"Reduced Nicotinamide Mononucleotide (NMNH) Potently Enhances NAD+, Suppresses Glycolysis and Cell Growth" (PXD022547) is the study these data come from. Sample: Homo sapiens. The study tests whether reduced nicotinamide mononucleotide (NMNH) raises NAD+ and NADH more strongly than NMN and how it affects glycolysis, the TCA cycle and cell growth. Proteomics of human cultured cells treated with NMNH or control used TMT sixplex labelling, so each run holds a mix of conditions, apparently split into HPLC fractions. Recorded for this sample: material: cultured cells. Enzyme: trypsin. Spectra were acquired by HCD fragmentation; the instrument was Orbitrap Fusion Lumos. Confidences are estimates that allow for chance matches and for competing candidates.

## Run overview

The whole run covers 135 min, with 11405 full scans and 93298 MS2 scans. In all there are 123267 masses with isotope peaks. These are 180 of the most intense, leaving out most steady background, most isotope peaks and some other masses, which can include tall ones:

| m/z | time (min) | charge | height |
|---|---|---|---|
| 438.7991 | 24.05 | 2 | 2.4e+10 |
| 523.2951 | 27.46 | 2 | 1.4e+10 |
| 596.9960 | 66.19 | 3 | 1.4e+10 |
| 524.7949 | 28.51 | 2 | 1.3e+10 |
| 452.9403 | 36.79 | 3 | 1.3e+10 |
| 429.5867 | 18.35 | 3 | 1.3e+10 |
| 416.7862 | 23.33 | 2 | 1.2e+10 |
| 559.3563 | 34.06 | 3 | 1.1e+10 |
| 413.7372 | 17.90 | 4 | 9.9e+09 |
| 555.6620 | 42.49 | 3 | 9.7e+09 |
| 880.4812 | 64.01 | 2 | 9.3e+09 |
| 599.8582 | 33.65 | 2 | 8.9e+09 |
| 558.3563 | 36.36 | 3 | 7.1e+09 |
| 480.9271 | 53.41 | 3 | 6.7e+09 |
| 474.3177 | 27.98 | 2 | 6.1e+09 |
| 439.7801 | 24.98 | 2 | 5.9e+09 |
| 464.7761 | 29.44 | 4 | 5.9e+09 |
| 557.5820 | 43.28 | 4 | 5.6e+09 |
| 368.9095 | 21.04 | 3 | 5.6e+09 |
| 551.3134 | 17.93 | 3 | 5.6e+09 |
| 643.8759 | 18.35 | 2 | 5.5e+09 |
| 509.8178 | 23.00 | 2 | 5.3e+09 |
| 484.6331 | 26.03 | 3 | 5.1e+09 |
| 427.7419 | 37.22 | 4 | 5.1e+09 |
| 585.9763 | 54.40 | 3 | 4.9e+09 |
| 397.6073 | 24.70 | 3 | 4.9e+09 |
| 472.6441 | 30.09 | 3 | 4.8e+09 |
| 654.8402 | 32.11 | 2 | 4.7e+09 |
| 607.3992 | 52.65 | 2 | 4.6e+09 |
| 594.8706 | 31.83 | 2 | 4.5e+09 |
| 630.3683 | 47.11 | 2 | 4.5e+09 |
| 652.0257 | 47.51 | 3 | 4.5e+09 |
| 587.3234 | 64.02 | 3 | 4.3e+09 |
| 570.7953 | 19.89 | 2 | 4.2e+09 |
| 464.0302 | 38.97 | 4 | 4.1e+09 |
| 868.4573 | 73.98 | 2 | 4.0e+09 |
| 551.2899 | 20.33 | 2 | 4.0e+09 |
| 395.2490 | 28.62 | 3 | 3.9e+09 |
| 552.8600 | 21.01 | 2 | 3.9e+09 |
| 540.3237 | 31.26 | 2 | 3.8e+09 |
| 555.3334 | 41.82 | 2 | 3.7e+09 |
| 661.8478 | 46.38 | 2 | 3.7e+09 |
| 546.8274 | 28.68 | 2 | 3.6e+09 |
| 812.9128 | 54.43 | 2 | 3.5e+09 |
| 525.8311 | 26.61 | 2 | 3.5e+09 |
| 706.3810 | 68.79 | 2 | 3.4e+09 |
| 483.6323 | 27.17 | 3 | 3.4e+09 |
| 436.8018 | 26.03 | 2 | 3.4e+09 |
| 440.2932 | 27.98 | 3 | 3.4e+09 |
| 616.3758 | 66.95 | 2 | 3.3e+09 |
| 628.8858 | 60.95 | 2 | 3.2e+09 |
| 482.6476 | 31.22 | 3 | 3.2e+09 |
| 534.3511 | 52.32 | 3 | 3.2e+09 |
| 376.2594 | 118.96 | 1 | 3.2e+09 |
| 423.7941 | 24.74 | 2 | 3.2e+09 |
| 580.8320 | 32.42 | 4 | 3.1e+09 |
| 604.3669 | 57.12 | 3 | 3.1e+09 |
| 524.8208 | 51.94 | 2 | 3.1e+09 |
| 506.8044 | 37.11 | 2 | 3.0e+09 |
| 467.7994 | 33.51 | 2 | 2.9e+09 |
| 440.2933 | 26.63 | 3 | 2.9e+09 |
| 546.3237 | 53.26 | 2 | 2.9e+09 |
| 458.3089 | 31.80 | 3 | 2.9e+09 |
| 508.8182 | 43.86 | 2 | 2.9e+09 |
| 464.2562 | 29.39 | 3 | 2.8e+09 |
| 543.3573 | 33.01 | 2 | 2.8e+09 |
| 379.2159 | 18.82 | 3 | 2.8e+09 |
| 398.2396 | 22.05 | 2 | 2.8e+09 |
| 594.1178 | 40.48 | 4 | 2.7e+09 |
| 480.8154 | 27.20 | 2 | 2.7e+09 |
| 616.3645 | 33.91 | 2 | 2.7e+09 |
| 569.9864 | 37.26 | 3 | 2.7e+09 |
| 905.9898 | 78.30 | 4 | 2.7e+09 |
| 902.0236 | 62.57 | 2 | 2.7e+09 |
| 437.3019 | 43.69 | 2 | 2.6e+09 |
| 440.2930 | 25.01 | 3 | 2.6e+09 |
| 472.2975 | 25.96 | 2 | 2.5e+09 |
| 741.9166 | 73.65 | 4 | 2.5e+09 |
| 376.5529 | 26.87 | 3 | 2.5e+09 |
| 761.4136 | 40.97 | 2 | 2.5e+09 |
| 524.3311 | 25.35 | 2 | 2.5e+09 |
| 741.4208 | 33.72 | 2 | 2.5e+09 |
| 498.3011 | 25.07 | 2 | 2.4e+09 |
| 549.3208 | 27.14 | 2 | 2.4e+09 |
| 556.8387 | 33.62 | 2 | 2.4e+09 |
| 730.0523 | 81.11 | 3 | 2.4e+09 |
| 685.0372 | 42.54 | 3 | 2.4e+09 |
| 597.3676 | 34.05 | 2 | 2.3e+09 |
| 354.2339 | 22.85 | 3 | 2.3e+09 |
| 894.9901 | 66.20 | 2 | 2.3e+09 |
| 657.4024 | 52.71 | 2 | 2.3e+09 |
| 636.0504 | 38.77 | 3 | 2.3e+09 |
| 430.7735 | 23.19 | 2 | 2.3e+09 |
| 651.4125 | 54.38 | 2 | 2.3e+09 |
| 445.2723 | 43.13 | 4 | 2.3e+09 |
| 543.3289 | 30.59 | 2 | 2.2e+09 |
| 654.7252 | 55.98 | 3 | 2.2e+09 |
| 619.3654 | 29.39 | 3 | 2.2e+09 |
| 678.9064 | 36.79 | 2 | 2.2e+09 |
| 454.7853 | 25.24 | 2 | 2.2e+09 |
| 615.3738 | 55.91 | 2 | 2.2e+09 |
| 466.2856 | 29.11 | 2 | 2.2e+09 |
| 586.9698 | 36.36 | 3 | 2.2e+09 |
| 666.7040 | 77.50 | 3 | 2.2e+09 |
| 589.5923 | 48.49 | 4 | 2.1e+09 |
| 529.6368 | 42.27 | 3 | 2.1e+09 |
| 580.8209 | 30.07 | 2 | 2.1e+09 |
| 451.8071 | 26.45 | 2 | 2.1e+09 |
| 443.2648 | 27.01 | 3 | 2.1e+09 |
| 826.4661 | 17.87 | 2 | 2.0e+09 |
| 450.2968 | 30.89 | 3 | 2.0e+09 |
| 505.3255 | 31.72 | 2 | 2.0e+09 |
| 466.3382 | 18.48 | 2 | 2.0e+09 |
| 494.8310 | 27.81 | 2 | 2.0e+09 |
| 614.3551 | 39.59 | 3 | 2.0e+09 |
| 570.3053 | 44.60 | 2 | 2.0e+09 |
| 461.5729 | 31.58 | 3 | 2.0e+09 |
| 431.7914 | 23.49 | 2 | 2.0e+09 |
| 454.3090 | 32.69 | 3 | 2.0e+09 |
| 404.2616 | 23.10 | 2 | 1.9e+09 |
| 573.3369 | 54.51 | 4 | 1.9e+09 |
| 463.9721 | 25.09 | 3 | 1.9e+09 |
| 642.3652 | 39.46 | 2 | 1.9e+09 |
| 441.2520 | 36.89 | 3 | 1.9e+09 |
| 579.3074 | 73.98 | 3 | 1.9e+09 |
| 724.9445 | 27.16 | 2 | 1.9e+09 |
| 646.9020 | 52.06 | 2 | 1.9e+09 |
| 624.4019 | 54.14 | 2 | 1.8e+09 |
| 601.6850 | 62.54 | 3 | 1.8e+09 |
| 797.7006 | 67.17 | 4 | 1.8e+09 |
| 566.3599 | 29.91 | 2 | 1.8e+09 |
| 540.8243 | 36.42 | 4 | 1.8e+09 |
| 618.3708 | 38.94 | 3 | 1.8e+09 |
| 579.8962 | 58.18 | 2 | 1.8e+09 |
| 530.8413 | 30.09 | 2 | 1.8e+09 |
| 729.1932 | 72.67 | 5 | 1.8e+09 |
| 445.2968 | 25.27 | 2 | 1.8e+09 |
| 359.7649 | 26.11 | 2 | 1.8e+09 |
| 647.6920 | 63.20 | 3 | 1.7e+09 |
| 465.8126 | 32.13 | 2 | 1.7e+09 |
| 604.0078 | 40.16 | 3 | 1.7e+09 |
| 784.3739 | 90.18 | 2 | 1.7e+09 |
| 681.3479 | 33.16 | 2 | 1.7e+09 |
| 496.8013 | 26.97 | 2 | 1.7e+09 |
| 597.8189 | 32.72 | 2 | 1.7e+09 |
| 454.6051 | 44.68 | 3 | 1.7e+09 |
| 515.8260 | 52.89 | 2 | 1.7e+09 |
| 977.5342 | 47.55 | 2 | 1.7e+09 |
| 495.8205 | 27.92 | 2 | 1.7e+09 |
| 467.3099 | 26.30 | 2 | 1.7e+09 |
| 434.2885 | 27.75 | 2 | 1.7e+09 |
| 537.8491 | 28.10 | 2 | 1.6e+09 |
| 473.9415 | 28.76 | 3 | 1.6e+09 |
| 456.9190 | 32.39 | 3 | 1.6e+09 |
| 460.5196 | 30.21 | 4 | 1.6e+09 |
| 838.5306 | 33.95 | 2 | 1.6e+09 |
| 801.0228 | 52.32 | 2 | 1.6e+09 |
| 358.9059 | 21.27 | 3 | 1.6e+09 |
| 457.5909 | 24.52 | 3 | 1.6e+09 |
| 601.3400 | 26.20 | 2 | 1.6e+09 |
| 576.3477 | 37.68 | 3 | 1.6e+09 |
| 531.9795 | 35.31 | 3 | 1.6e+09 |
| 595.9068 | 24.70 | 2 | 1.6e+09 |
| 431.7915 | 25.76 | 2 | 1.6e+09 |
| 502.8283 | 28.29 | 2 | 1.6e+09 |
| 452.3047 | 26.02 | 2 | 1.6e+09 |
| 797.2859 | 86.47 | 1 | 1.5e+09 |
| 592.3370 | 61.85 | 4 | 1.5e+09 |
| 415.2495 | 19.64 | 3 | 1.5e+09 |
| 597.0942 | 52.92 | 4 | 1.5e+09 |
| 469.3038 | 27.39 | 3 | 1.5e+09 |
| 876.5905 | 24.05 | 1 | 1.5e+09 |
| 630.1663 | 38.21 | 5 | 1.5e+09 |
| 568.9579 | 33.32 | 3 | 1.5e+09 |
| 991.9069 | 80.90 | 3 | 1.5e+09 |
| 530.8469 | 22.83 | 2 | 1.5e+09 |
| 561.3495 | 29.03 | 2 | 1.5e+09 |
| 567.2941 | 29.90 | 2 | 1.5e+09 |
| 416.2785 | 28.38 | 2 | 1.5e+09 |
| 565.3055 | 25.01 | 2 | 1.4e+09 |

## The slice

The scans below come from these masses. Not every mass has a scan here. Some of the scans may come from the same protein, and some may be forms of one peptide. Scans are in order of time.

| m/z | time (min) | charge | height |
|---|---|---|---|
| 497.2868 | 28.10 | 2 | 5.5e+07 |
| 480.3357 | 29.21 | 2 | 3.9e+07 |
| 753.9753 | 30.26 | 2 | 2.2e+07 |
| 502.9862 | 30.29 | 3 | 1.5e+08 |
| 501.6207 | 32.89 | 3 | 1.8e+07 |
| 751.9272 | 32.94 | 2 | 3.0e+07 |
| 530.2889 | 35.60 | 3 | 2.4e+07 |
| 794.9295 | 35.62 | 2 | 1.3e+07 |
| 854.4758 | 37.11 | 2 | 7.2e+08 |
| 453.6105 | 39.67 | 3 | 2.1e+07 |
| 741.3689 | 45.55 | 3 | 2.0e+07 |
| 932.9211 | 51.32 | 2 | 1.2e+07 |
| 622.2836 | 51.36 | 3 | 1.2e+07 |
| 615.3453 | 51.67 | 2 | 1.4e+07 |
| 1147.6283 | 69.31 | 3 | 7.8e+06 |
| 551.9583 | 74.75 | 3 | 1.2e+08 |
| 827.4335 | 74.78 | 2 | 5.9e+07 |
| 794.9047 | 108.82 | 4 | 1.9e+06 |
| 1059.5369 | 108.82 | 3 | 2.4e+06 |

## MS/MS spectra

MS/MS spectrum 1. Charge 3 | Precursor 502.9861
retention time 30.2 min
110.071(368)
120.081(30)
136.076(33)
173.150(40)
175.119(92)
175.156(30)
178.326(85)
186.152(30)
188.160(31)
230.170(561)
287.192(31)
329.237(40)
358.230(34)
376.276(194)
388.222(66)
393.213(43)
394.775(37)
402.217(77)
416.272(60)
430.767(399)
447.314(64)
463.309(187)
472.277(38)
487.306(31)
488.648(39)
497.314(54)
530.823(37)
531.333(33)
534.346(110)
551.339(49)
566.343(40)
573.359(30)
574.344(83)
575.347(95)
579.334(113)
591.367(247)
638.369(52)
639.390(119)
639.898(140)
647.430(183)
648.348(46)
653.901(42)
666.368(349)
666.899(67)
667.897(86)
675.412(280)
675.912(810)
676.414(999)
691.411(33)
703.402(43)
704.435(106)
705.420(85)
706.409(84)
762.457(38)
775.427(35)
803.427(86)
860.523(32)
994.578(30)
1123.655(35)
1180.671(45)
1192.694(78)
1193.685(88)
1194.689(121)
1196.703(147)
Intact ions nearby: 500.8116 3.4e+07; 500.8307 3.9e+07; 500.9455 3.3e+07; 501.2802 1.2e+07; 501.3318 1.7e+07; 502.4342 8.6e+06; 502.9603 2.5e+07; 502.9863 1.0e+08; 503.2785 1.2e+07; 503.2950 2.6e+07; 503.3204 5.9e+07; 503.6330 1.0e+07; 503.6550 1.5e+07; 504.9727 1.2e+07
Peptide: [TMT6plex]-GTK[TMT6plex]DLSAK[TMT6plex] - 0.99
From: Protein transport protein Sec23A (SEC23A, Q15436)
Interpreted peaks:
110.071(368) = ?
120.081(30) = ?
136.076(33) = ?
173.150(40) = ?
175.119(92) = ?
175.156(30) = ?
178.326(85) = ?
186.152(30) = ?
188.160(31) = ?
230.170(561) = cleaved tag
287.192(31) = b1
329.237(40) = ?
358.230(34) = ?
376.276(194) = y1
388.222(66) = ?
393.213(43) = ?
394.775(37) = ?
402.217(77) = ?
416.272(60) = ?
430.767(399) = b4 2+
447.314(64) = y2
463.309(187) = ?
472.277(38) = ?
487.306(31) = b5 2+
488.648(39) = ?
497.314(54) = precursor-NH3 3+
530.823(37) = b6 2+
531.333(33) = ?
534.346(110) = y3
551.339(49) = ?
566.343(40) = b7 2+
573.359(30) = ?
574.344(83) = ?
575.347(95) = ?
579.334(113) = ?
591.367(247) = ?
638.369(52) = ?
639.390(119) = ?
639.898(140) = ?
647.430(183) = y4
648.348(46) = ?
653.901(42) = ?
666.368(349) = ?
666.899(67) = ?
667.897(86) = ?
675.412(280) = ?
675.912(810) = ?
676.414(999) = ?
691.411(33) = ?
703.402(43) = ?
704.435(106) = ?
705.420(85) = ?
706.409(84) = ?
762.457(38) = y5
775.427(35) = ?
803.427(86) = ?
860.523(32) = b4
994.578(30) = ?
1123.655(35) = ?
1180.671(45) = ?
1192.694(78) = ?
1193.685(88) = ?
1194.689(121) = ?
1196.703(147) = ?

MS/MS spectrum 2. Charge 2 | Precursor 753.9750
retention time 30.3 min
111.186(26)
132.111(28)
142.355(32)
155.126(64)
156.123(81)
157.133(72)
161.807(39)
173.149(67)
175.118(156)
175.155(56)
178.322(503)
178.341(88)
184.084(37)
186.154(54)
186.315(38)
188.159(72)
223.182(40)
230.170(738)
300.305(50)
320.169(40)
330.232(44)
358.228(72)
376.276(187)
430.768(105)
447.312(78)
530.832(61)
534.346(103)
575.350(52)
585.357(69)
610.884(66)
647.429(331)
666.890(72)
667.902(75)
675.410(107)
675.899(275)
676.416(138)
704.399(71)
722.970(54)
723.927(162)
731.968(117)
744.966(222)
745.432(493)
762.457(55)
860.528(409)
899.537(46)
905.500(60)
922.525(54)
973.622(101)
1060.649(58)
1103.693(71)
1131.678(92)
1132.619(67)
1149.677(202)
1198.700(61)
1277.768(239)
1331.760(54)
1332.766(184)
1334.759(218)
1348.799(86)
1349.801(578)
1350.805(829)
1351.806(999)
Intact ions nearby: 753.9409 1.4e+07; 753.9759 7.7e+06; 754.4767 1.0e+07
The same neutral mass as scan 1, at another charge and at about the same time. The peaks in common include scan 1's b4, b4 2+, b6 2+, y1, y2, y3, y4 and y5.
Peptide: [TMT6plex]-GTK[TMT6plex]DLSAK[TMT6plex] - 0.99
From: Protein transport protein Sec23A (SEC23A, Q15436)
Interpreted peaks:
111.186(26) = ?
132.111(28) = ?
142.355(32) = ?
155.126(64) = ?
156.123(81) = ?
157.133(72) = ?
161.807(39) = ?
173.149(67) = ?
175.118(156) = ?
175.155(56) = ?
178.322(503) = ?
178.341(88) = ?
184.084(37) = ?
186.154(54) = ?
186.315(38) = ?
188.159(72) = ?
223.182(40) = ?
230.170(738) = cleaved tag
300.305(50) = ?
320.169(40) = ?
330.232(44) = ?
358.228(72) = ?
376.276(187) = y1
430.768(105) = b4 2+
447.312(78) = y2
530.832(61) = b6 2+
534.346(103) = y3
575.350(52) = ?
585.357(69) = ?
610.884(66) = y7 2+
647.429(331) = y4
666.890(72) = ?
667.902(75) = ?
675.410(107) = ?
675.899(275) = ?
676.416(138) = ?
704.399(71) = ?
722.970(54) = ?
723.927(162) = ?
731.968(117) = ?
744.966(222) = precursor-H2O 2+
745.432(493) = y5-NH3
762.457(55) = y5
860.528(409) = b4
899.537(46) = ?
905.500(60) = ?
922.525(54) = ?
973.622(101) = b5
1060.649(58) = b6
1103.693(71) = ?
1131.678(92) = b7
1132.619(67) = ?
1149.677(202) = ?
1198.700(61) = ?
1277.768(239) = ?
1331.760(54) = ?
1332.766(184) = ?
1334.759(218) = ?
1348.799(86) = ?
1349.801(578) = ?
1350.805(829) = ?
1351.806(999) = ?

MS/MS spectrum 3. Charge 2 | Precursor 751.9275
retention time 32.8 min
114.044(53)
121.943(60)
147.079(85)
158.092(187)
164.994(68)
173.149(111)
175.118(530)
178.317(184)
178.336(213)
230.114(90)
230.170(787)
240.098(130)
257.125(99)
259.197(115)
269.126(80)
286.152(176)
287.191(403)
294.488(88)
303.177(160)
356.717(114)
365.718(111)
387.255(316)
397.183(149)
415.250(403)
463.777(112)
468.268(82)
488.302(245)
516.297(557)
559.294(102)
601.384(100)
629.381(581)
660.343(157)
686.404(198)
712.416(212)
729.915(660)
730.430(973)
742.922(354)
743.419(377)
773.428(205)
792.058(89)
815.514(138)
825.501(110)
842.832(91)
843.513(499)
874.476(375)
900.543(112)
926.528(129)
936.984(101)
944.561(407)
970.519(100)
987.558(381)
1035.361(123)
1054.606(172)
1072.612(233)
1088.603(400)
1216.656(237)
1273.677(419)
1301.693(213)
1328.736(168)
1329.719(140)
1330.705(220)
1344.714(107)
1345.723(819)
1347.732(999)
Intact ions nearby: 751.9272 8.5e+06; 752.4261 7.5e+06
Peptide: [TMT6plex]-GQTLTLTQQQR - 0.99
From: Calcium-transporting ATPase type 2C member 1 (ATP2C1, P98194)
Interpreted peaks:
114.044(53) = ?
121.943(60) = ?
147.079(85) = ?
158.092(187) = y1-NH3
164.994(68) = ?
173.149(111) = ?
175.118(530) = y1
178.317(184) = ?
178.336(213) = ?
230.114(90) = internal QT
230.170(787) = cleaved tag
240.098(130) = ?
257.125(99) = internal QQ
259.197(115) = a1
269.126(80) = ?
286.152(176) = y2-NH3
287.191(403) = b1
294.488(88) = ?
303.177(160) = y2
356.717(114) = ?
365.718(111) = ?
387.255(316) = a2
397.183(149) = ?
415.250(403) = b2
463.777(112) = ?
468.268(82) = ?
488.302(245) = a3
516.297(557) = b3
559.294(102) = y4
601.384(100) = a4
629.381(581) = b4
660.343(157) = y5
686.404(198) = ?
712.416(212) = b5-H2O
729.915(660) = ?
730.430(973) = b5
742.922(354) = precursor-H2O 2+
743.419(377) = precursor-NH3 2+
773.428(205) = y6
792.058(89) = ?
815.514(138) = a6
825.501(110) = b6-H2O
842.832(91) = ?
843.513(499) = b6
874.476(375) = y7
900.543(112) = ?
926.528(129) = ?
936.984(101) = ?
944.561(407) = b7
970.519(100) = ?
987.558(381) = y8
1035.361(123) = ?
1054.606(172) = b8-H2O
1072.612(233) = b8
1088.603(400) = y9
1216.656(237) = y10
1273.677(419) = ?
1301.693(213) = ?
1328.736(168) = b10
1329.719(140) = ?
1330.705(220) = ?
1344.714(107) = ?
1345.723(819) = ?
1347.732(999) = ?

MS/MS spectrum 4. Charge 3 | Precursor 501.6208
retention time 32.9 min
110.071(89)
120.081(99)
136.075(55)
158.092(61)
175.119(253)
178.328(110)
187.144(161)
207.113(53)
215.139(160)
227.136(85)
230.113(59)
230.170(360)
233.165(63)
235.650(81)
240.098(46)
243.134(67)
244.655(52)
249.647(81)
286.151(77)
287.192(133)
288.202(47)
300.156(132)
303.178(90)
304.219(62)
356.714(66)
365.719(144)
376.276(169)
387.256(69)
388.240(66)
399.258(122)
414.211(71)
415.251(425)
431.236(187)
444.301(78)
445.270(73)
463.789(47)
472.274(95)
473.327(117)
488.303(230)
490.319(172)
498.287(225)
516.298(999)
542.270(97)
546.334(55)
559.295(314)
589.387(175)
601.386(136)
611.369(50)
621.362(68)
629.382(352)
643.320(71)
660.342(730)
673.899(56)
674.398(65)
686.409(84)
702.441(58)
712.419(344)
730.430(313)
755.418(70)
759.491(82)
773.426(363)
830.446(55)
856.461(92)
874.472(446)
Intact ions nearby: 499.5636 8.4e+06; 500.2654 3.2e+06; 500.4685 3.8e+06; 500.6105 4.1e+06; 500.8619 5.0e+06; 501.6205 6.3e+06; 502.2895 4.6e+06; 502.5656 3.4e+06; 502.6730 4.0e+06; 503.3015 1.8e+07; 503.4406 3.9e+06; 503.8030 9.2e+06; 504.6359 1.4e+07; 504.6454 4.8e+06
Same neutral mass as scan 3, in a different charge state and at about the same time. Shared peaks include that scan's b4, b5, y1, y2, y4, y5, y6 and y7.
Peptide: [TMT6plex]-GQTLTLTQQQR - 0.99
From: Calcium-transporting ATPase type 2C member 1 (ATP2C1, P98194)
Interpreted peaks:
110.071(89) = ?
120.081(99) = ?
136.075(55) = ?
158.092(61) = y1-NH3
175.119(253) = y1
178.328(110) = ?
187.144(161) = internal TL-CO
207.113(53) = ?
215.139(160) = internal TL
227.136(85) = ?
230.113(59) = internal QT
230.170(360) = cleaved tag
233.165(63) = ?
235.650(81) = ?
240.098(46) = ?
243.134(67) = ?
244.655(52) = ?
249.647(81) = ?
286.151(77) = y2-NH3
287.192(133) = b1
288.202(47) = ?
300.156(132) = ?
303.178(90) = y2
304.219(62) = ?
356.714(66) = ?
365.719(144) = ?
376.276(169) = ?
387.256(69) = a2
388.240(66) = ?
399.258(122) = ?
414.211(71) = y3-NH3
415.251(425) = b2
431.236(187) = y3
444.301(78) = ?
445.270(73) = ?
463.789(47) = ?
472.274(95) = ?
473.327(117) = ?
488.303(230) = a3
490.319(172) = ?
498.287(225) = b3-H2O
516.298(999) = b3
542.270(97) = y4-NH3
546.334(55) = ?
559.295(314) = y4
589.387(175) = ?
601.386(136) = a4
611.369(50) = b4-H2O
621.362(68) = ?
629.382(352) = b4
643.320(71) = y5-NH3
660.342(730) = y5
673.899(56) = ?
674.398(65) = ?
686.409(84) = ?
702.441(58) = ?
712.419(344) = b5-H2O
730.430(313) = b5
755.418(70) = y6-H2O
759.491(82) = ?
773.426(363) = y6
830.446(55) = ?
856.461(92) = y7-H2O
874.472(446) = y7

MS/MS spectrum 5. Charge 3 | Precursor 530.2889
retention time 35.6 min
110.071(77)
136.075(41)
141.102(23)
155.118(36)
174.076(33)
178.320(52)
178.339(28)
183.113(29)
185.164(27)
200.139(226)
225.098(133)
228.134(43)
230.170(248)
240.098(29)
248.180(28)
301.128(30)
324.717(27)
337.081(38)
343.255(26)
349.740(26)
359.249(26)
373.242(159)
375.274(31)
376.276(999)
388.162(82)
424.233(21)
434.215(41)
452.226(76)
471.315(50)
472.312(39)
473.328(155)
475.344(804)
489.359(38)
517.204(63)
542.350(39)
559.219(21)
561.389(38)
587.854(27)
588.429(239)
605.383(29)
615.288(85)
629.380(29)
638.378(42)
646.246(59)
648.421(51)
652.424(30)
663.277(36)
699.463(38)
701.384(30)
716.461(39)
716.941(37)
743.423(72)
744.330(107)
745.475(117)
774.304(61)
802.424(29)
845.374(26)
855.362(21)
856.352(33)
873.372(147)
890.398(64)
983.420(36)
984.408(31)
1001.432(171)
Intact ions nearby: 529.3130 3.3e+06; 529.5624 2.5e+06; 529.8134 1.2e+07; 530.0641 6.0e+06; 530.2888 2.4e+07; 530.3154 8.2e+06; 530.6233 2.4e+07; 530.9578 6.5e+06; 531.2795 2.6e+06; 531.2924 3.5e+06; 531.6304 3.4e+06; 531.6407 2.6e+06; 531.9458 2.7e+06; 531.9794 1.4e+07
Peptide: NISHYEEQLVK[TMT6plex] - 0.99
From: cAMP-dependent protein kinase type II-alpha regulatory subunit (PRKAR2A, P13861)
Interpreted peaks:
110.071(77) = Imm-H
136.075(41) = Imm-Y
141.102(23) = ?
155.118(36) = ?
174.076(33) = ?
178.320(52) = ?
178.339(28) = ?
183.113(29) = ?
185.164(27) = ?
200.139(226) = a2
225.098(133) = internal SH
228.134(43) = b2
230.170(248) = cleaved tag
240.098(29) = ?
248.180(28) = ?
301.128(30) = internal HY
324.717(27) = ?
337.081(38) = ?
343.255(26) = ?
349.740(26) = ?
359.249(26) = y1-NH3
373.242(159) = ?
375.274(31) = ?
376.276(999) = y1
388.162(82) = internal SHY
424.233(21) = a4
434.215(41) = b4-H2O
452.226(76) = b4
471.315(50) = ?
472.312(39) = ?
473.328(155) = ?
475.344(804) = y2
489.359(38) = ?
517.204(63) = internal SHYE
542.350(39) = ?
559.219(21) = internal HYEE
561.389(38) = ?
587.854(27) = ?
588.429(239) = y3
605.383(29) = ?
615.288(85) = b5
629.380(29) = ?
638.378(42) = ?
646.246(59) = ?
648.421(51) = ?
652.424(30) = ?
663.277(36) = ?
699.463(38) = y4-NH3
701.384(30) = ?
716.461(39) = ?
716.941(37) = ?
743.423(72) = ?
744.330(107) = b6
745.475(117) = ?
774.304(61) = ?
802.424(29) = ?
845.374(26) = a7
855.362(21) = b7-H2O
856.352(33) = b7-NH3
873.372(147) = b7
890.398(64) = ?
983.420(36) = b8-H2O
984.408(31) = b8-NH3
1001.432(171) = b8

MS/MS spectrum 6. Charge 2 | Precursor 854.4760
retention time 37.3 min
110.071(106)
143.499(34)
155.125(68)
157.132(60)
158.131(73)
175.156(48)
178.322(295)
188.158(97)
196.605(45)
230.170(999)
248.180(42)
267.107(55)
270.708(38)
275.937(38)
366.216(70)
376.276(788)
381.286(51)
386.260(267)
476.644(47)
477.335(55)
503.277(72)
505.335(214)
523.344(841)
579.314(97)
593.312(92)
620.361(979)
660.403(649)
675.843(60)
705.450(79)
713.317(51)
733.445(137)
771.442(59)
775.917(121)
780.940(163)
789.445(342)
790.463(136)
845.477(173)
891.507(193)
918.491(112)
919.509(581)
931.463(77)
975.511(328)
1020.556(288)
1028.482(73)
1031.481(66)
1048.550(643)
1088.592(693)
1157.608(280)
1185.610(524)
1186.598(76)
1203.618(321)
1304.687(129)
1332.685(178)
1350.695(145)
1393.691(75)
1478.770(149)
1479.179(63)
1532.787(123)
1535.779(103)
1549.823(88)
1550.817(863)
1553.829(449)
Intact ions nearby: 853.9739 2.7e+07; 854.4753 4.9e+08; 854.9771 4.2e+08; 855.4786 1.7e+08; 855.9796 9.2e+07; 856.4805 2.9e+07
Peptide: unidentified

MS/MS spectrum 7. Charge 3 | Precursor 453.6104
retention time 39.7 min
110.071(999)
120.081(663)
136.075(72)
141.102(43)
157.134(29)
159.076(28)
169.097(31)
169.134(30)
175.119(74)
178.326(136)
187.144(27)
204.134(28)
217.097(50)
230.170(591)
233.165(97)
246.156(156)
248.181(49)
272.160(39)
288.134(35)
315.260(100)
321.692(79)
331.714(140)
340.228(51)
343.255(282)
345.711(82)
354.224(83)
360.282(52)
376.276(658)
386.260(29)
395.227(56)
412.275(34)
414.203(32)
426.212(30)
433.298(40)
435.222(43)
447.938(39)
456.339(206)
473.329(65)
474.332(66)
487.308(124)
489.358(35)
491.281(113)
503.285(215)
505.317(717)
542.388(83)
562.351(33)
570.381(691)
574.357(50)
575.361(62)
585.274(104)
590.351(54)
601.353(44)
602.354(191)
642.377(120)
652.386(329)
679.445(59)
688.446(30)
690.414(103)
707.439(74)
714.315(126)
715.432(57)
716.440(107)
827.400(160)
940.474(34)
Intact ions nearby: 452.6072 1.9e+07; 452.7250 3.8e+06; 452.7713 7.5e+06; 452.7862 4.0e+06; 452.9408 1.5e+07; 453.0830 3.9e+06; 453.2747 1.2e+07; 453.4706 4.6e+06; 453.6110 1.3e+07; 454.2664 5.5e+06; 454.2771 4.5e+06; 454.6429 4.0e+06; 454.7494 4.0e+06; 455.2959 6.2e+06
Peptide: [TMT6plex]-LINHFEK[TMT6plex] - 0.99
From: Probable helicase senataxin (SETX, Q7Z333)
Interpreted peaks:
110.071(999) = Imm-H
120.081(663) = Imm-F
136.075(72) = ?
141.102(43) = ?
157.134(29) = ?
159.076(28) = ?
169.097(31) = ?
169.134(30) = ?
175.119(74) = ?
178.326(136) = ?
187.144(27) = ?
204.134(28) = ?
217.097(50) = ?
230.170(591) = cleaved tag
233.165(97) = ?
246.156(156) = ?
248.181(49) = ?
272.160(39) = ?
288.134(35) = ?
315.260(100) = a1
321.692(79) = ?
331.714(140) = ?
340.228(51) = ?
343.255(282) = b1
345.711(82) = b4-NH3 2+
354.224(83) = b4 2+
360.282(52) = ?
376.276(658) = y1
386.260(29) = ?
395.227(56) = y4 2+
412.275(34) = ?
414.203(32) = ?
426.212(30) = ?
433.298(40) = ?
435.222(43) = ?
447.938(39) = precursor-NH3 3+
456.339(206) = b2
473.329(65) = ?
474.332(66) = ?
487.308(124) = y2-H2O
489.358(35) = ?
491.281(113) = ?
503.285(215) = ?
505.317(717) = y2
542.388(83) = a3
562.351(33) = ?
570.381(691) = b3
574.357(50) = ?
575.361(62) = ?
585.274(104) = ?
590.351(54) = ?
601.353(44) = ?
602.354(191) = ?
642.377(120) = ?
652.386(329) = y3
679.445(59) = a4
688.446(30) = ?
690.414(103) = b4-NH3
707.439(74) = b4
714.315(126) = ?
715.432(57) = ?
716.440(107) = ?
827.400(160) = ?
940.474(34) = ?

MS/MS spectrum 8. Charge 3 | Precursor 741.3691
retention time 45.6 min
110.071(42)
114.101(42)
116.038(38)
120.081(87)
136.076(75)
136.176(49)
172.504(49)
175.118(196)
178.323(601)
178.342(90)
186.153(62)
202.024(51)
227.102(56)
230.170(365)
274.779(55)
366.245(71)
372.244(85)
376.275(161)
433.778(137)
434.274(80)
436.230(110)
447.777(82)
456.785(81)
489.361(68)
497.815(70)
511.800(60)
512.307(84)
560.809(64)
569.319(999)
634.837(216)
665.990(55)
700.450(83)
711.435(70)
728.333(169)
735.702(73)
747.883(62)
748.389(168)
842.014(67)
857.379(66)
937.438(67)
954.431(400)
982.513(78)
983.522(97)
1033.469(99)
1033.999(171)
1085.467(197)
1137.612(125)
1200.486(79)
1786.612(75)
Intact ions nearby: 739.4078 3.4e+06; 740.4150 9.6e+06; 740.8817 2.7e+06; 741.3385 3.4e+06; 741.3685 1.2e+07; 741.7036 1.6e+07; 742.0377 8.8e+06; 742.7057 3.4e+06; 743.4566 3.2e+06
Peptide: [TMT6plex]-K[TMT6plex]SGYQDMPEYENFR - 0.99
From: Protein transport protein Sec23A (SEC23A, Q15436)
Interpreted peaks:
110.071(42) = ?
114.101(42) = ?
116.038(38) = ?
120.081(87) = Imm-F
136.076(75) = Imm-Y
136.176(49) = ?
172.504(49) = ?
175.118(196) = y1
178.323(601) = ?
178.342(90) = ?
186.153(62) = ?
202.024(51) = ?
227.102(56) = internal PE
230.170(365) = cleaved tag
274.779(55) = ?
366.245(71) = b3 2+
372.244(85) = ?
376.275(161) = ?
433.778(137) = ?
434.274(80) = ?
436.230(110) = y3
447.777(82) = b4 2+
456.785(81) = ?
489.361(68) = ?
497.815(70) = ?
511.800(60) = b5 2+
512.307(84) = ?
560.809(64) = b6-NH3 2+
569.319(999) = b6 2+
634.837(216) = b7 2+
665.990(55) = ?
700.450(83) = ?
711.435(70) = ?
728.333(169) = y5
735.702(73) = precursor-NH3 3+
747.883(62) = b9 2+
748.389(168) = ?
842.014(67) = ?
857.379(66) = y6
937.438(67) = ?
954.431(400) = y7
982.513(78) = ?
983.522(97) = ?
1033.469(99) = ?
1033.999(171) = ?
1085.467(197) = y8
1137.612(125) = b6
1200.486(79) = y9
1786.612(75) = ?

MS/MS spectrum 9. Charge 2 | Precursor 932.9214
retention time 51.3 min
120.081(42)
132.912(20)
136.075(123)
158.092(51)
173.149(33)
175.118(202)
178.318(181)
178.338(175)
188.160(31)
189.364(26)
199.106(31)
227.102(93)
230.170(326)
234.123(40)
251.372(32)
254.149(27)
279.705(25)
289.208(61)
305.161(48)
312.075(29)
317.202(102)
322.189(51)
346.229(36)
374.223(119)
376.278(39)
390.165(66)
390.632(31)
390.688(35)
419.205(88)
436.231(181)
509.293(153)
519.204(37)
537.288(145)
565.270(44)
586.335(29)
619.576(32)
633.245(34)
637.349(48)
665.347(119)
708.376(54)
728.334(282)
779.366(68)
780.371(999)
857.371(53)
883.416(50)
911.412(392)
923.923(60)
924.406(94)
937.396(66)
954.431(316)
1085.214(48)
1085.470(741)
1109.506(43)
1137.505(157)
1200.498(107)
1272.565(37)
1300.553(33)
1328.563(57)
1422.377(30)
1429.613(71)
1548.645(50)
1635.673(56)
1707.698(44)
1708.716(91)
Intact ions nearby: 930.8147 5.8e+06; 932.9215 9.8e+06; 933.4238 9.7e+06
Compared with scan 8, the neutral mass is about 357.26 Da lighter. Shared peaks include that scan's y1, y3, y5, y6, y7, y8 and y9. Shifted by that mass: that scan's b6 to 780.371 (b5 here).
Peptide: [TMT6plex]-SGYQDMPEYENFR - 0.99
From: Protein transport protein Sec23A (SEC23A, Q15436)
Interpreted peaks:
120.081(42) = Imm-F
132.912(20) = ?
136.075(123) = Imm-Y
158.092(51) = y1-NH3
173.149(33) = ?
175.118(202) = y1
178.318(181) = ?
178.338(175) = ?
188.160(31) = ?
189.364(26) = ?
199.106(31) = internal PE-CO
227.102(93) = internal PE
230.170(326) = cleaved tag
234.123(40) = ?
251.372(32) = ?
254.149(27) = ?
279.705(25) = ?
289.208(61) = a1
305.161(48) = y2-NH3
312.075(29) = ?
317.202(102) = b1
322.189(51) = y2
346.229(36) = a2
374.223(119) = b2
376.278(39) = ?
390.165(66) = internal PEY
390.632(31) = ?
390.688(35) = ?
419.205(88) = y3-NH3
436.231(181) = y3
509.293(153) = a3
519.204(37) = internal PEYE
537.288(145) = b3
565.270(44) = y4
586.335(29) = ?
619.576(32) = ?
633.245(34) = ?
637.349(48) = a4
665.347(119) = b4
708.376(54) = ?
728.334(282) = y5
779.366(68) = ?
780.371(999) = b5
857.371(53) = y6
883.416(50) = a6
911.412(392) = b6
923.923(60) = precursor-H2O 2+
924.406(94) = precursor-NH3 2+
937.396(66) = y7-NH3
954.431(316) = y7
1085.214(48) = ?
1085.470(741) = y8
1109.506(43) = a8
1137.505(157) = b8
1200.498(107) = y9
1272.565(37) = ?
1300.553(33) = b9
1328.563(57) = y10
1422.377(30) = ?
1429.613(71) = b10
1548.645(50) = y12
1635.673(56) = ?
1707.698(44) = ?
1708.716(91) = ?

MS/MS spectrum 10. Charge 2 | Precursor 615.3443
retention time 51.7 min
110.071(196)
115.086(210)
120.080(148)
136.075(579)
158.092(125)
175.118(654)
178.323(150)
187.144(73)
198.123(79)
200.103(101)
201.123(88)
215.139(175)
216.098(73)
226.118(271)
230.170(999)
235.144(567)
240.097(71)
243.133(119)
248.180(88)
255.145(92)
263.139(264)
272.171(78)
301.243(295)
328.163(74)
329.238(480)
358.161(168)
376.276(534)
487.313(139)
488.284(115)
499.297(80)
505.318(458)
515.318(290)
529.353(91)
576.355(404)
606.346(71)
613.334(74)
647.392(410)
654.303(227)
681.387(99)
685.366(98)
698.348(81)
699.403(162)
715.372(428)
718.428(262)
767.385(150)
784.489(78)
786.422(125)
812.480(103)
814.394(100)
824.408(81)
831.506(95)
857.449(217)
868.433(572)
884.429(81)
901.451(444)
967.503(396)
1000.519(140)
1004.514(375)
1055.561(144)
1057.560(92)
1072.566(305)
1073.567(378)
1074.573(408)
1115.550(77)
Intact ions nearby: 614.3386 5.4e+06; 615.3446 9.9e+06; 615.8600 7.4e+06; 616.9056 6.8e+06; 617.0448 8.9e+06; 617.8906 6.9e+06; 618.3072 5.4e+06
Peptide: [TMT6plex]-VWPSLQDR - 0.99
From: HAUS augmin-like complex subunit 7 (HAUS7, Q99871)
Interpreted peaks:
110.071(196) = ?
115.086(210) = ?
120.080(148) = ?
136.075(579) = ?
158.092(125) = y1-NH3
175.118(654) = y1
178.323(150) = ?
187.144(73) = ?
198.123(79) = ?
200.103(101) = ?
201.123(88) = ?
215.139(175) = ?
216.098(73) = ?
226.118(271) = ?
230.170(999) = cleaved tag
235.144(567) = ?
240.097(71) = ?
243.133(119) = ?
248.180(88) = ?
255.145(92) = ?
263.139(264) = ?
272.171(78) = ?
301.243(295) = a1
328.163(74) = ?
329.238(480) = b1
358.161(168) = ?
376.276(534) = ?
487.313(139) = ?
488.284(115) = ?
499.297(80) = ?
505.318(458) = ?
515.318(290) = b2
529.353(91) = ?
576.355(404) = ?
606.346(71) = precursor-H2O 2+
613.334(74) = ?
647.392(410) = ?
654.303(227) = ?
681.387(99) = b4-H2O
685.366(98) = ?
698.348(81) = y6-NH3
699.403(162) = b4
715.372(428) = y6
718.428(262) = ?
767.385(150) = ?
784.489(78) = a5
786.422(125) = ?
812.480(103) = b5
814.394(100) = ?
824.408(81) = ?
831.506(95) = ?
857.449(217) = ?
868.433(572) = ?
884.429(81) = y7-NH3
901.451(444) = y7
967.503(396) = ?
1000.519(140) = ?
1004.514(375) = ?
1055.561(144) = b7
1057.560(92) = ?
1072.566(305) = ?
1073.567(378) = ?
1074.573(408) = ?
1115.550(77) = ?

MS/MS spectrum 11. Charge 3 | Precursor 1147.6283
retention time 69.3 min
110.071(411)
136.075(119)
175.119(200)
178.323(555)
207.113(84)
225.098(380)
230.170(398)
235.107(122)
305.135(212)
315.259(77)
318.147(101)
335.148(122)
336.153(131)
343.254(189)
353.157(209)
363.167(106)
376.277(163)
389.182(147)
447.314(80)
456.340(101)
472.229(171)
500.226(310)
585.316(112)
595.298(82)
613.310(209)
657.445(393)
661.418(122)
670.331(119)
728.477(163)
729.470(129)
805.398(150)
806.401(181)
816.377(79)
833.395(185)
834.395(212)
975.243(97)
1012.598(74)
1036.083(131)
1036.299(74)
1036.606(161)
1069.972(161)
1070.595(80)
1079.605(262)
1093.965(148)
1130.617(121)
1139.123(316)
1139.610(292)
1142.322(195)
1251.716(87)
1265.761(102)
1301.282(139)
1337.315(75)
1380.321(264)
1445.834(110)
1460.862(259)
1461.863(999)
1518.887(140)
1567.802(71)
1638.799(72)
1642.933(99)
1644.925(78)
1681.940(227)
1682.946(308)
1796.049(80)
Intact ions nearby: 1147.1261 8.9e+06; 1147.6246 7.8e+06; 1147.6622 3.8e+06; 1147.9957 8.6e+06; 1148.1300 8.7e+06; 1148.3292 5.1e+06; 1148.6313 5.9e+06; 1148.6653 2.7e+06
Peptide: not identified

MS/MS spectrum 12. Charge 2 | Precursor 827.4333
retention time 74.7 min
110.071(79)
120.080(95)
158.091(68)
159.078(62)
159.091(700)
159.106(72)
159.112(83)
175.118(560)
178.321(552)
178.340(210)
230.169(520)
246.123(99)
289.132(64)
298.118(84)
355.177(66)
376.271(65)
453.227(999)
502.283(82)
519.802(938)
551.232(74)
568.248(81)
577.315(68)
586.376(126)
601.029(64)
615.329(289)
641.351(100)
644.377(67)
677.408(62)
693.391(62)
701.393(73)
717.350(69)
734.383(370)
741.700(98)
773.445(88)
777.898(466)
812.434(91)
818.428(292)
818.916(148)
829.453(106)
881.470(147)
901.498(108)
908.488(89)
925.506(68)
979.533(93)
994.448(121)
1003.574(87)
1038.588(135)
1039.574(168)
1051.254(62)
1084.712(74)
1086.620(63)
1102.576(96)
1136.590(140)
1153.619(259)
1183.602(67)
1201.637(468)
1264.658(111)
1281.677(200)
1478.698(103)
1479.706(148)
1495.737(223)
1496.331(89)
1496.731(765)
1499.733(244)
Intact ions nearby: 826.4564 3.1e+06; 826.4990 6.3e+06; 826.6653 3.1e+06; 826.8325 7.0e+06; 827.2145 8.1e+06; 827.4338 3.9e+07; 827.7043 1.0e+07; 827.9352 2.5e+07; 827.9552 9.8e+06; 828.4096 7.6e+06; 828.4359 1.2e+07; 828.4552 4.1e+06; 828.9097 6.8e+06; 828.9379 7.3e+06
Peptide: VSWQDLK[TMT6plex]DFMR - 0.99
From: Serine/arginine-rich splicing factor 5 (SRSF5, Q13243)
Interpreted peaks:
110.071(79) = ?
120.080(95) = Imm-F
158.091(68) = y1-NH3
159.078(62) = ?
159.091(700) = Imm-W
159.106(72) = ?
159.112(83) = a2
175.118(560) = y1
178.321(552) = ?
178.340(210) = ?
230.169(520) = cleaved tag
246.123(99) = ?
289.132(64) = y2-NH3
298.118(84) = ?
355.177(66) = b3-H2O
376.271(65) = ?
453.227(999) = y3
502.283(82) = ?
519.802(938) = y6 2+
551.232(74) = y4-NH3
568.248(81) = y4
577.315(68) = y7 2+
586.376(126) = internal DLK[TMT6plex]
601.029(64) = ?
615.329(289) = ?
641.351(100) = ?
644.377(67) = ?
677.408(62) = ?
693.391(62) = ?
701.393(73) = ?
717.350(69) = ?
734.383(370) = y9 2+
741.700(98) = ?
773.445(88) = ?
777.898(466) = y10 2+
812.434(91) = ?
818.428(292) = precursor-H2O 2+
818.916(148) = precursor-NH3 2+
829.453(106) = ?
881.470(147) = ?
901.498(108) = ?
908.488(89) = y5-NH3
925.506(68) = y5
979.533(93) = ?
994.448(121) = ?
1003.574(87) = ?
1038.588(135) = y6
1039.574(168) = ?
1051.254(62) = ?
1084.712(74) = ?
1086.620(63) = b7
1102.576(96) = ?
1136.590(140) = y7-NH3
1153.619(259) = y7
1183.602(67) = ?
1201.637(468) = b8
1264.658(111) = y8-NH3
1281.677(200) = y8
1478.698(103) = ?
1479.706(148) = ?
1495.737(223) = ?
1496.331(89) = ?
1496.731(765) = ?
1499.733(244) = ?

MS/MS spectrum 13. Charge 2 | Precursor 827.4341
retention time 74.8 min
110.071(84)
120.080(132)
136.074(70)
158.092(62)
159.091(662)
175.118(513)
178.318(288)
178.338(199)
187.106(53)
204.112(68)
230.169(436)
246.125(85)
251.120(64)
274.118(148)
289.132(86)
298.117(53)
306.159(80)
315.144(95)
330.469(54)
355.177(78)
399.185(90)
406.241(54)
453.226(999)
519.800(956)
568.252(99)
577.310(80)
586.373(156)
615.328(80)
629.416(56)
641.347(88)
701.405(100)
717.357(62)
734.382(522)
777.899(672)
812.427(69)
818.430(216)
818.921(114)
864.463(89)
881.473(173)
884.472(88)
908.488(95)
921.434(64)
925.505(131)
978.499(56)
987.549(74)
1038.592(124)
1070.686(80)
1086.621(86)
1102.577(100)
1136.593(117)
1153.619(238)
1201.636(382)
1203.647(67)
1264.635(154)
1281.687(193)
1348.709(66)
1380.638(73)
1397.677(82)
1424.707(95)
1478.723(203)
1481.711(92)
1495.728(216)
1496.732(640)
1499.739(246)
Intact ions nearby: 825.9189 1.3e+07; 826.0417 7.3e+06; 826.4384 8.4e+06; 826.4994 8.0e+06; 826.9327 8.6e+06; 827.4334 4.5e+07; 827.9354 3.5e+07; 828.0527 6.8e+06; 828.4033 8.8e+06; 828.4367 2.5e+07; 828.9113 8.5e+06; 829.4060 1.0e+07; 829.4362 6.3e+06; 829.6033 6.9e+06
The same precursor as scan 12 and at about the same time. Recurring here: that scan's y5, y6, y6 2+, y7, y7 2+, y8, y9 2+ and y10 2+.
Peptide: VSWQDLK[TMT6plex]DFMR - 0.99
From: Serine/arginine-rich splicing factor 5 (SRSF5, Q13243)
Interpreted peaks:
110.071(84) = ?
120.080(132) = Imm-F
136.074(70) = ?
158.092(62) = y1-NH3
159.091(662) = Imm-W
175.118(513) = y1
178.318(288) = ?
178.338(199) = ?
187.106(53) = b2
204.112(68) = ?
230.169(436) = cleaved tag
246.125(85) = internal SW-CO
251.120(64) = ?
274.118(148) = internal SW
289.132(86) = y2-NH3
298.117(53) = ?
306.159(80) = y2
315.144(95) = internal WQ
330.469(54) = ?
355.177(78) = b3-H2O
399.185(90) = ?
406.241(54) = ?
453.226(999) = y3
519.800(956) = y6 2+
568.252(99) = y4
577.310(80) = y7 2+
586.373(156) = internal DLK[TMT6plex]
615.328(80) = ?
629.416(56) = ?
641.347(88) = y8 2+
701.405(100) = internal DLK[TMT6plex]D
717.357(62) = ?
734.382(522) = y9 2+
777.899(672) = y10 2+
812.427(69) = ?
818.430(216) = precursor-H2O 2+
818.921(114) = precursor-NH3 2+
864.463(89) = ?
881.473(173) = ?
884.472(88) = ?
908.488(95) = y5-NH3
921.434(64) = ?
925.505(131) = y5
978.499(56) = ?
987.549(74) = ?
1038.592(124) = y6
1070.686(80) = ?
1086.621(86) = b7
1102.577(100) = ?
1136.593(117) = y7-NH3
1153.619(238) = y7
1201.636(382) = b8
1203.647(67) = ?
1264.635(154) = ?
1281.687(193) = y8
1348.709(66) = b9
1380.638(73) = ?
1397.677(82) = ?
1424.707(95) = ?
1478.723(203) = ?
1481.711(92) = ?
1495.728(216) = ?
1496.732(640) = ?
1499.739(246) = ?

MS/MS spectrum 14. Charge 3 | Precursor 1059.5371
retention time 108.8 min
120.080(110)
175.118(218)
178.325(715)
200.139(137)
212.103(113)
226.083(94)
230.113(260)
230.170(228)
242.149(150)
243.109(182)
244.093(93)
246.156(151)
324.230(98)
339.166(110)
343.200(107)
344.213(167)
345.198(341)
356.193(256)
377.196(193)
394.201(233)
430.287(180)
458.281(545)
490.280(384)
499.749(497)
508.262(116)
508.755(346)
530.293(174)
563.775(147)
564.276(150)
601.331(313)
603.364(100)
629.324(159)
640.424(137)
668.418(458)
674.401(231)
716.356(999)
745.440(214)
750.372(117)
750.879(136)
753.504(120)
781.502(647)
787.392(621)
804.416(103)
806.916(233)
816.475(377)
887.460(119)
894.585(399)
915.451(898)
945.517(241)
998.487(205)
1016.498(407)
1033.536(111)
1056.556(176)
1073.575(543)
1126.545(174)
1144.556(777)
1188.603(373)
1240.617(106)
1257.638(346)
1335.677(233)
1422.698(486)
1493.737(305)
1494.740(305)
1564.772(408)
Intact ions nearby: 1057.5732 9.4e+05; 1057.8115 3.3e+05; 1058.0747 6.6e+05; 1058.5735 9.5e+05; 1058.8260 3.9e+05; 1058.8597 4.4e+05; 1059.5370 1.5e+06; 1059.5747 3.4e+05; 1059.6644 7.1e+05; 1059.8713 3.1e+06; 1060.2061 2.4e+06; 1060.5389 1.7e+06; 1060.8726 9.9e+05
Peptide: [TMT6plex]-NWADAQTQIQNIAASFDQEAAAILMAR - 0.99
From: Protein transport protein Sec23A (SEC23A, Q15436)
Interpreted peaks:
120.080(110) = Imm-F
175.118(218) = y1
178.325(715) = ?
200.139(137) = ?
212.103(113) = internal QT-H2O
226.083(94) = ?
230.113(260) = internal QT
230.170(228) = cleaved tag
242.149(150) = internal QI
243.109(182) = internal QN
244.093(93) = internal DQ
246.156(151) = y2
324.230(98) = ?
339.166(110) = ?
343.200(107) = internal TQI
344.213(167) = b1
345.198(341) = ?
356.193(256) = internal IQN
377.196(193) = y3
394.201(233) = ?
430.287(180) = ?
458.281(545) = ?
490.280(384) = y4
499.749(497) = ?
508.262(116) = ?
508.755(346) = ?
530.293(174) = b2
563.775(147) = ?
564.276(150) = ?
601.331(313) = b3
603.364(100) = y5
629.324(159) = ?
640.424(137) = ?
668.418(458) = ?
674.401(231) = y6
716.356(999) = b4
745.440(214) = y7
750.372(117) = ?
750.879(136) = ?
753.504(120) = ?
781.502(647) = ?
787.392(621) = b5
804.416(103) = ?
806.916(233) = ?
816.475(377) = y8
887.460(119) = a6
894.585(399) = ?
915.451(898) = b6
945.517(241) = y9
998.487(205) = b7-H2O
1016.498(407) = b7
1033.536(111) = ?
1056.556(176) = y10-NH3
1073.575(543) = y10
1126.545(174) = b8-H2O
1144.556(777) = b8
1188.603(373) = y11
1240.617(106) = b9-NH3
1257.638(346) = b9
1335.677(233) = y12
1422.698(486) = y13
1493.737(305) = y14
1494.740(305) = y14 M+1
1564.772(408) = y15

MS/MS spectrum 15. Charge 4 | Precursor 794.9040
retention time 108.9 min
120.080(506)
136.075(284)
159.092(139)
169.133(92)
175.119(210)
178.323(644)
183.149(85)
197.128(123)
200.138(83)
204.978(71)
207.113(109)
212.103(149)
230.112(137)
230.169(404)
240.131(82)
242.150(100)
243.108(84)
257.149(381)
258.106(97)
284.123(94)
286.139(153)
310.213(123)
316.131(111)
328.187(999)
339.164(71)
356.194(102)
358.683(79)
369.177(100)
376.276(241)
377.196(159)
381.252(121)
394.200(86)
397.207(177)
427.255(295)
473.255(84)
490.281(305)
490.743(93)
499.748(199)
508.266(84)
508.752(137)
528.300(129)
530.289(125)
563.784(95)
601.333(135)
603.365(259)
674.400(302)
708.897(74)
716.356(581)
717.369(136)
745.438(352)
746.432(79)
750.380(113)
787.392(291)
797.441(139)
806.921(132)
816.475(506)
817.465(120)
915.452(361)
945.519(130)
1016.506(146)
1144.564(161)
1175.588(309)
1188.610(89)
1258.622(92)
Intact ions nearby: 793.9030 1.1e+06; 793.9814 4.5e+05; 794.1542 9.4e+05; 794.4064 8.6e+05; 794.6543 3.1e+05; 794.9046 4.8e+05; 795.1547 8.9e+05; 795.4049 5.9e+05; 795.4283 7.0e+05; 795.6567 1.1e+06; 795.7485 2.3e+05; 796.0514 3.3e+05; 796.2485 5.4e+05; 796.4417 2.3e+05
Same neutral mass as scan 14, in a different charge state and at about the same time. Shared peaks include scan 14's y3, y4, y5, y6, y7, y8, y9 and y11.
Peptide: [TMT6plex]-NWADAQTQIQNIAASFDQEAAAILMAR - 0.99
From: Protein transport protein Sec23A (SEC23A, Q15436)
Interpreted peaks:
120.080(506) = Imm-F
136.075(284) = ?
159.092(139) = Imm-W
169.133(92) = ?
175.119(210) = y1
178.323(644) = ?
183.149(85) = ?
197.128(123) = ?
200.138(83) = ?
204.978(71) = ?
207.113(109) = ?
212.103(149) = internal AAS-H2O
230.112(137) = internal AAS
230.169(404) = cleaved tag
240.131(82) = ?
242.150(100) = ?
243.108(84) = ?
257.149(381) = ?
258.106(97) = internal ADA
284.123(94) = ?
286.139(153) = ?
310.213(123) = ?
316.131(111) = ?
328.187(999) = ?
339.164(71) = ?
356.194(102) = internal IQN
358.683(79) = ?
369.177(100) = ?
376.276(241) = ?
377.196(159) = y3
381.252(121) = ?
394.200(86) = ?
397.207(177) = ?
427.255(295) = ?
473.255(84) = ?
490.281(305) = y4
490.743(93) = ?
499.748(199) = ?
508.266(84) = ?
508.752(137) = ?
528.300(129) = ?
530.289(125) = b2
563.784(95) = ?
601.333(135) = b3
603.365(259) = y5
674.400(302) = y6
708.897(74) = ?
716.356(581) = b4
717.369(136) = ?
745.438(352) = y7
746.432(79) = ?
750.380(113) = ?
787.392(291) = b5
797.441(139) = ?
806.921(132) = ?
816.475(506) = y8
817.465(120) = ?
915.452(361) = b6
945.519(130) = y9
1016.506(146) = b7
1144.564(161) = b8
1175.588(309) = ?
1188.610(89) = y11
1258.622(92) = ?

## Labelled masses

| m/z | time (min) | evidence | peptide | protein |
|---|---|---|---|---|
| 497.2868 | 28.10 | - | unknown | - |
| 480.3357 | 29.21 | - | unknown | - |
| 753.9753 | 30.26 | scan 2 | [TMT6plex]-GTK[TMT6plex]DLSAK[TMT6plex] | SEC23A |
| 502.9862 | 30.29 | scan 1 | [TMT6plex]-GTK[TMT6plex]DLSAK[TMT6plex] | SEC23A |
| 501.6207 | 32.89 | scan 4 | [TMT6plex]-GQTLTLTQQQR | ATP2C1 |
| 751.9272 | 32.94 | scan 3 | [TMT6plex]-GQTLTLTQQQR | ATP2C1 |
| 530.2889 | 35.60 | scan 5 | NISHYEEQLVK[TMT6plex] | PRKAR2A |
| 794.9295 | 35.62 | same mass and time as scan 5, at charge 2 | NISHYEEQLVK[TMT6plex] | PRKAR2A |
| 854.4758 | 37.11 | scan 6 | unknown | - |
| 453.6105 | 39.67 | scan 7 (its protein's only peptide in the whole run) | [TMT6plex]-LINHFEK[TMT6plex] | SETX (rests on one peptide) |
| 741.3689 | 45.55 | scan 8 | [TMT6plex]-K[TMT6plex]SGYQDMPEYENFR | SEC23A |
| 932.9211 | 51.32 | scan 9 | [TMT6plex]-SGYQDMPEYENFR | SEC23A |
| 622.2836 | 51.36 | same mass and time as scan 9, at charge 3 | [TMT6plex]-SGYQDMPEYENFR | SEC23A |
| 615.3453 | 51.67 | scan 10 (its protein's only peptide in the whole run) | [TMT6plex]-VWPSLQDR | HAUS7 (rests on one peptide) |
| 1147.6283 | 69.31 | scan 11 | unknown | - |
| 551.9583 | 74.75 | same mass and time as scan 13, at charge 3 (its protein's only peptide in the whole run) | VSWQDLK[TMT6plex]DFMR | SRSF5 (rests on one peptide) |
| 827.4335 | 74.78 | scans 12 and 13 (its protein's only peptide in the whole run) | VSWQDLK[TMT6plex]DFMR | SRSF5 (rests on one peptide) |
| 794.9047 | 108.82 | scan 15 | [TMT6plex]-NWADAQTQIQNIAASFDQEAAAILMAR | SEC23A |
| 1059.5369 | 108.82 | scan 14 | [TMT6plex]-NWADAQTQIQNIAASFDQEAAAILMAR | SEC23A |

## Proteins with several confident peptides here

- Scans 1, 2, 8, 9, 14 and 15: 4 peptides of Protein transport protein Sec23A (SEC23A, Q15436). These scans cover residues 191-198, 502-528 and 669-682 of its 765 residues.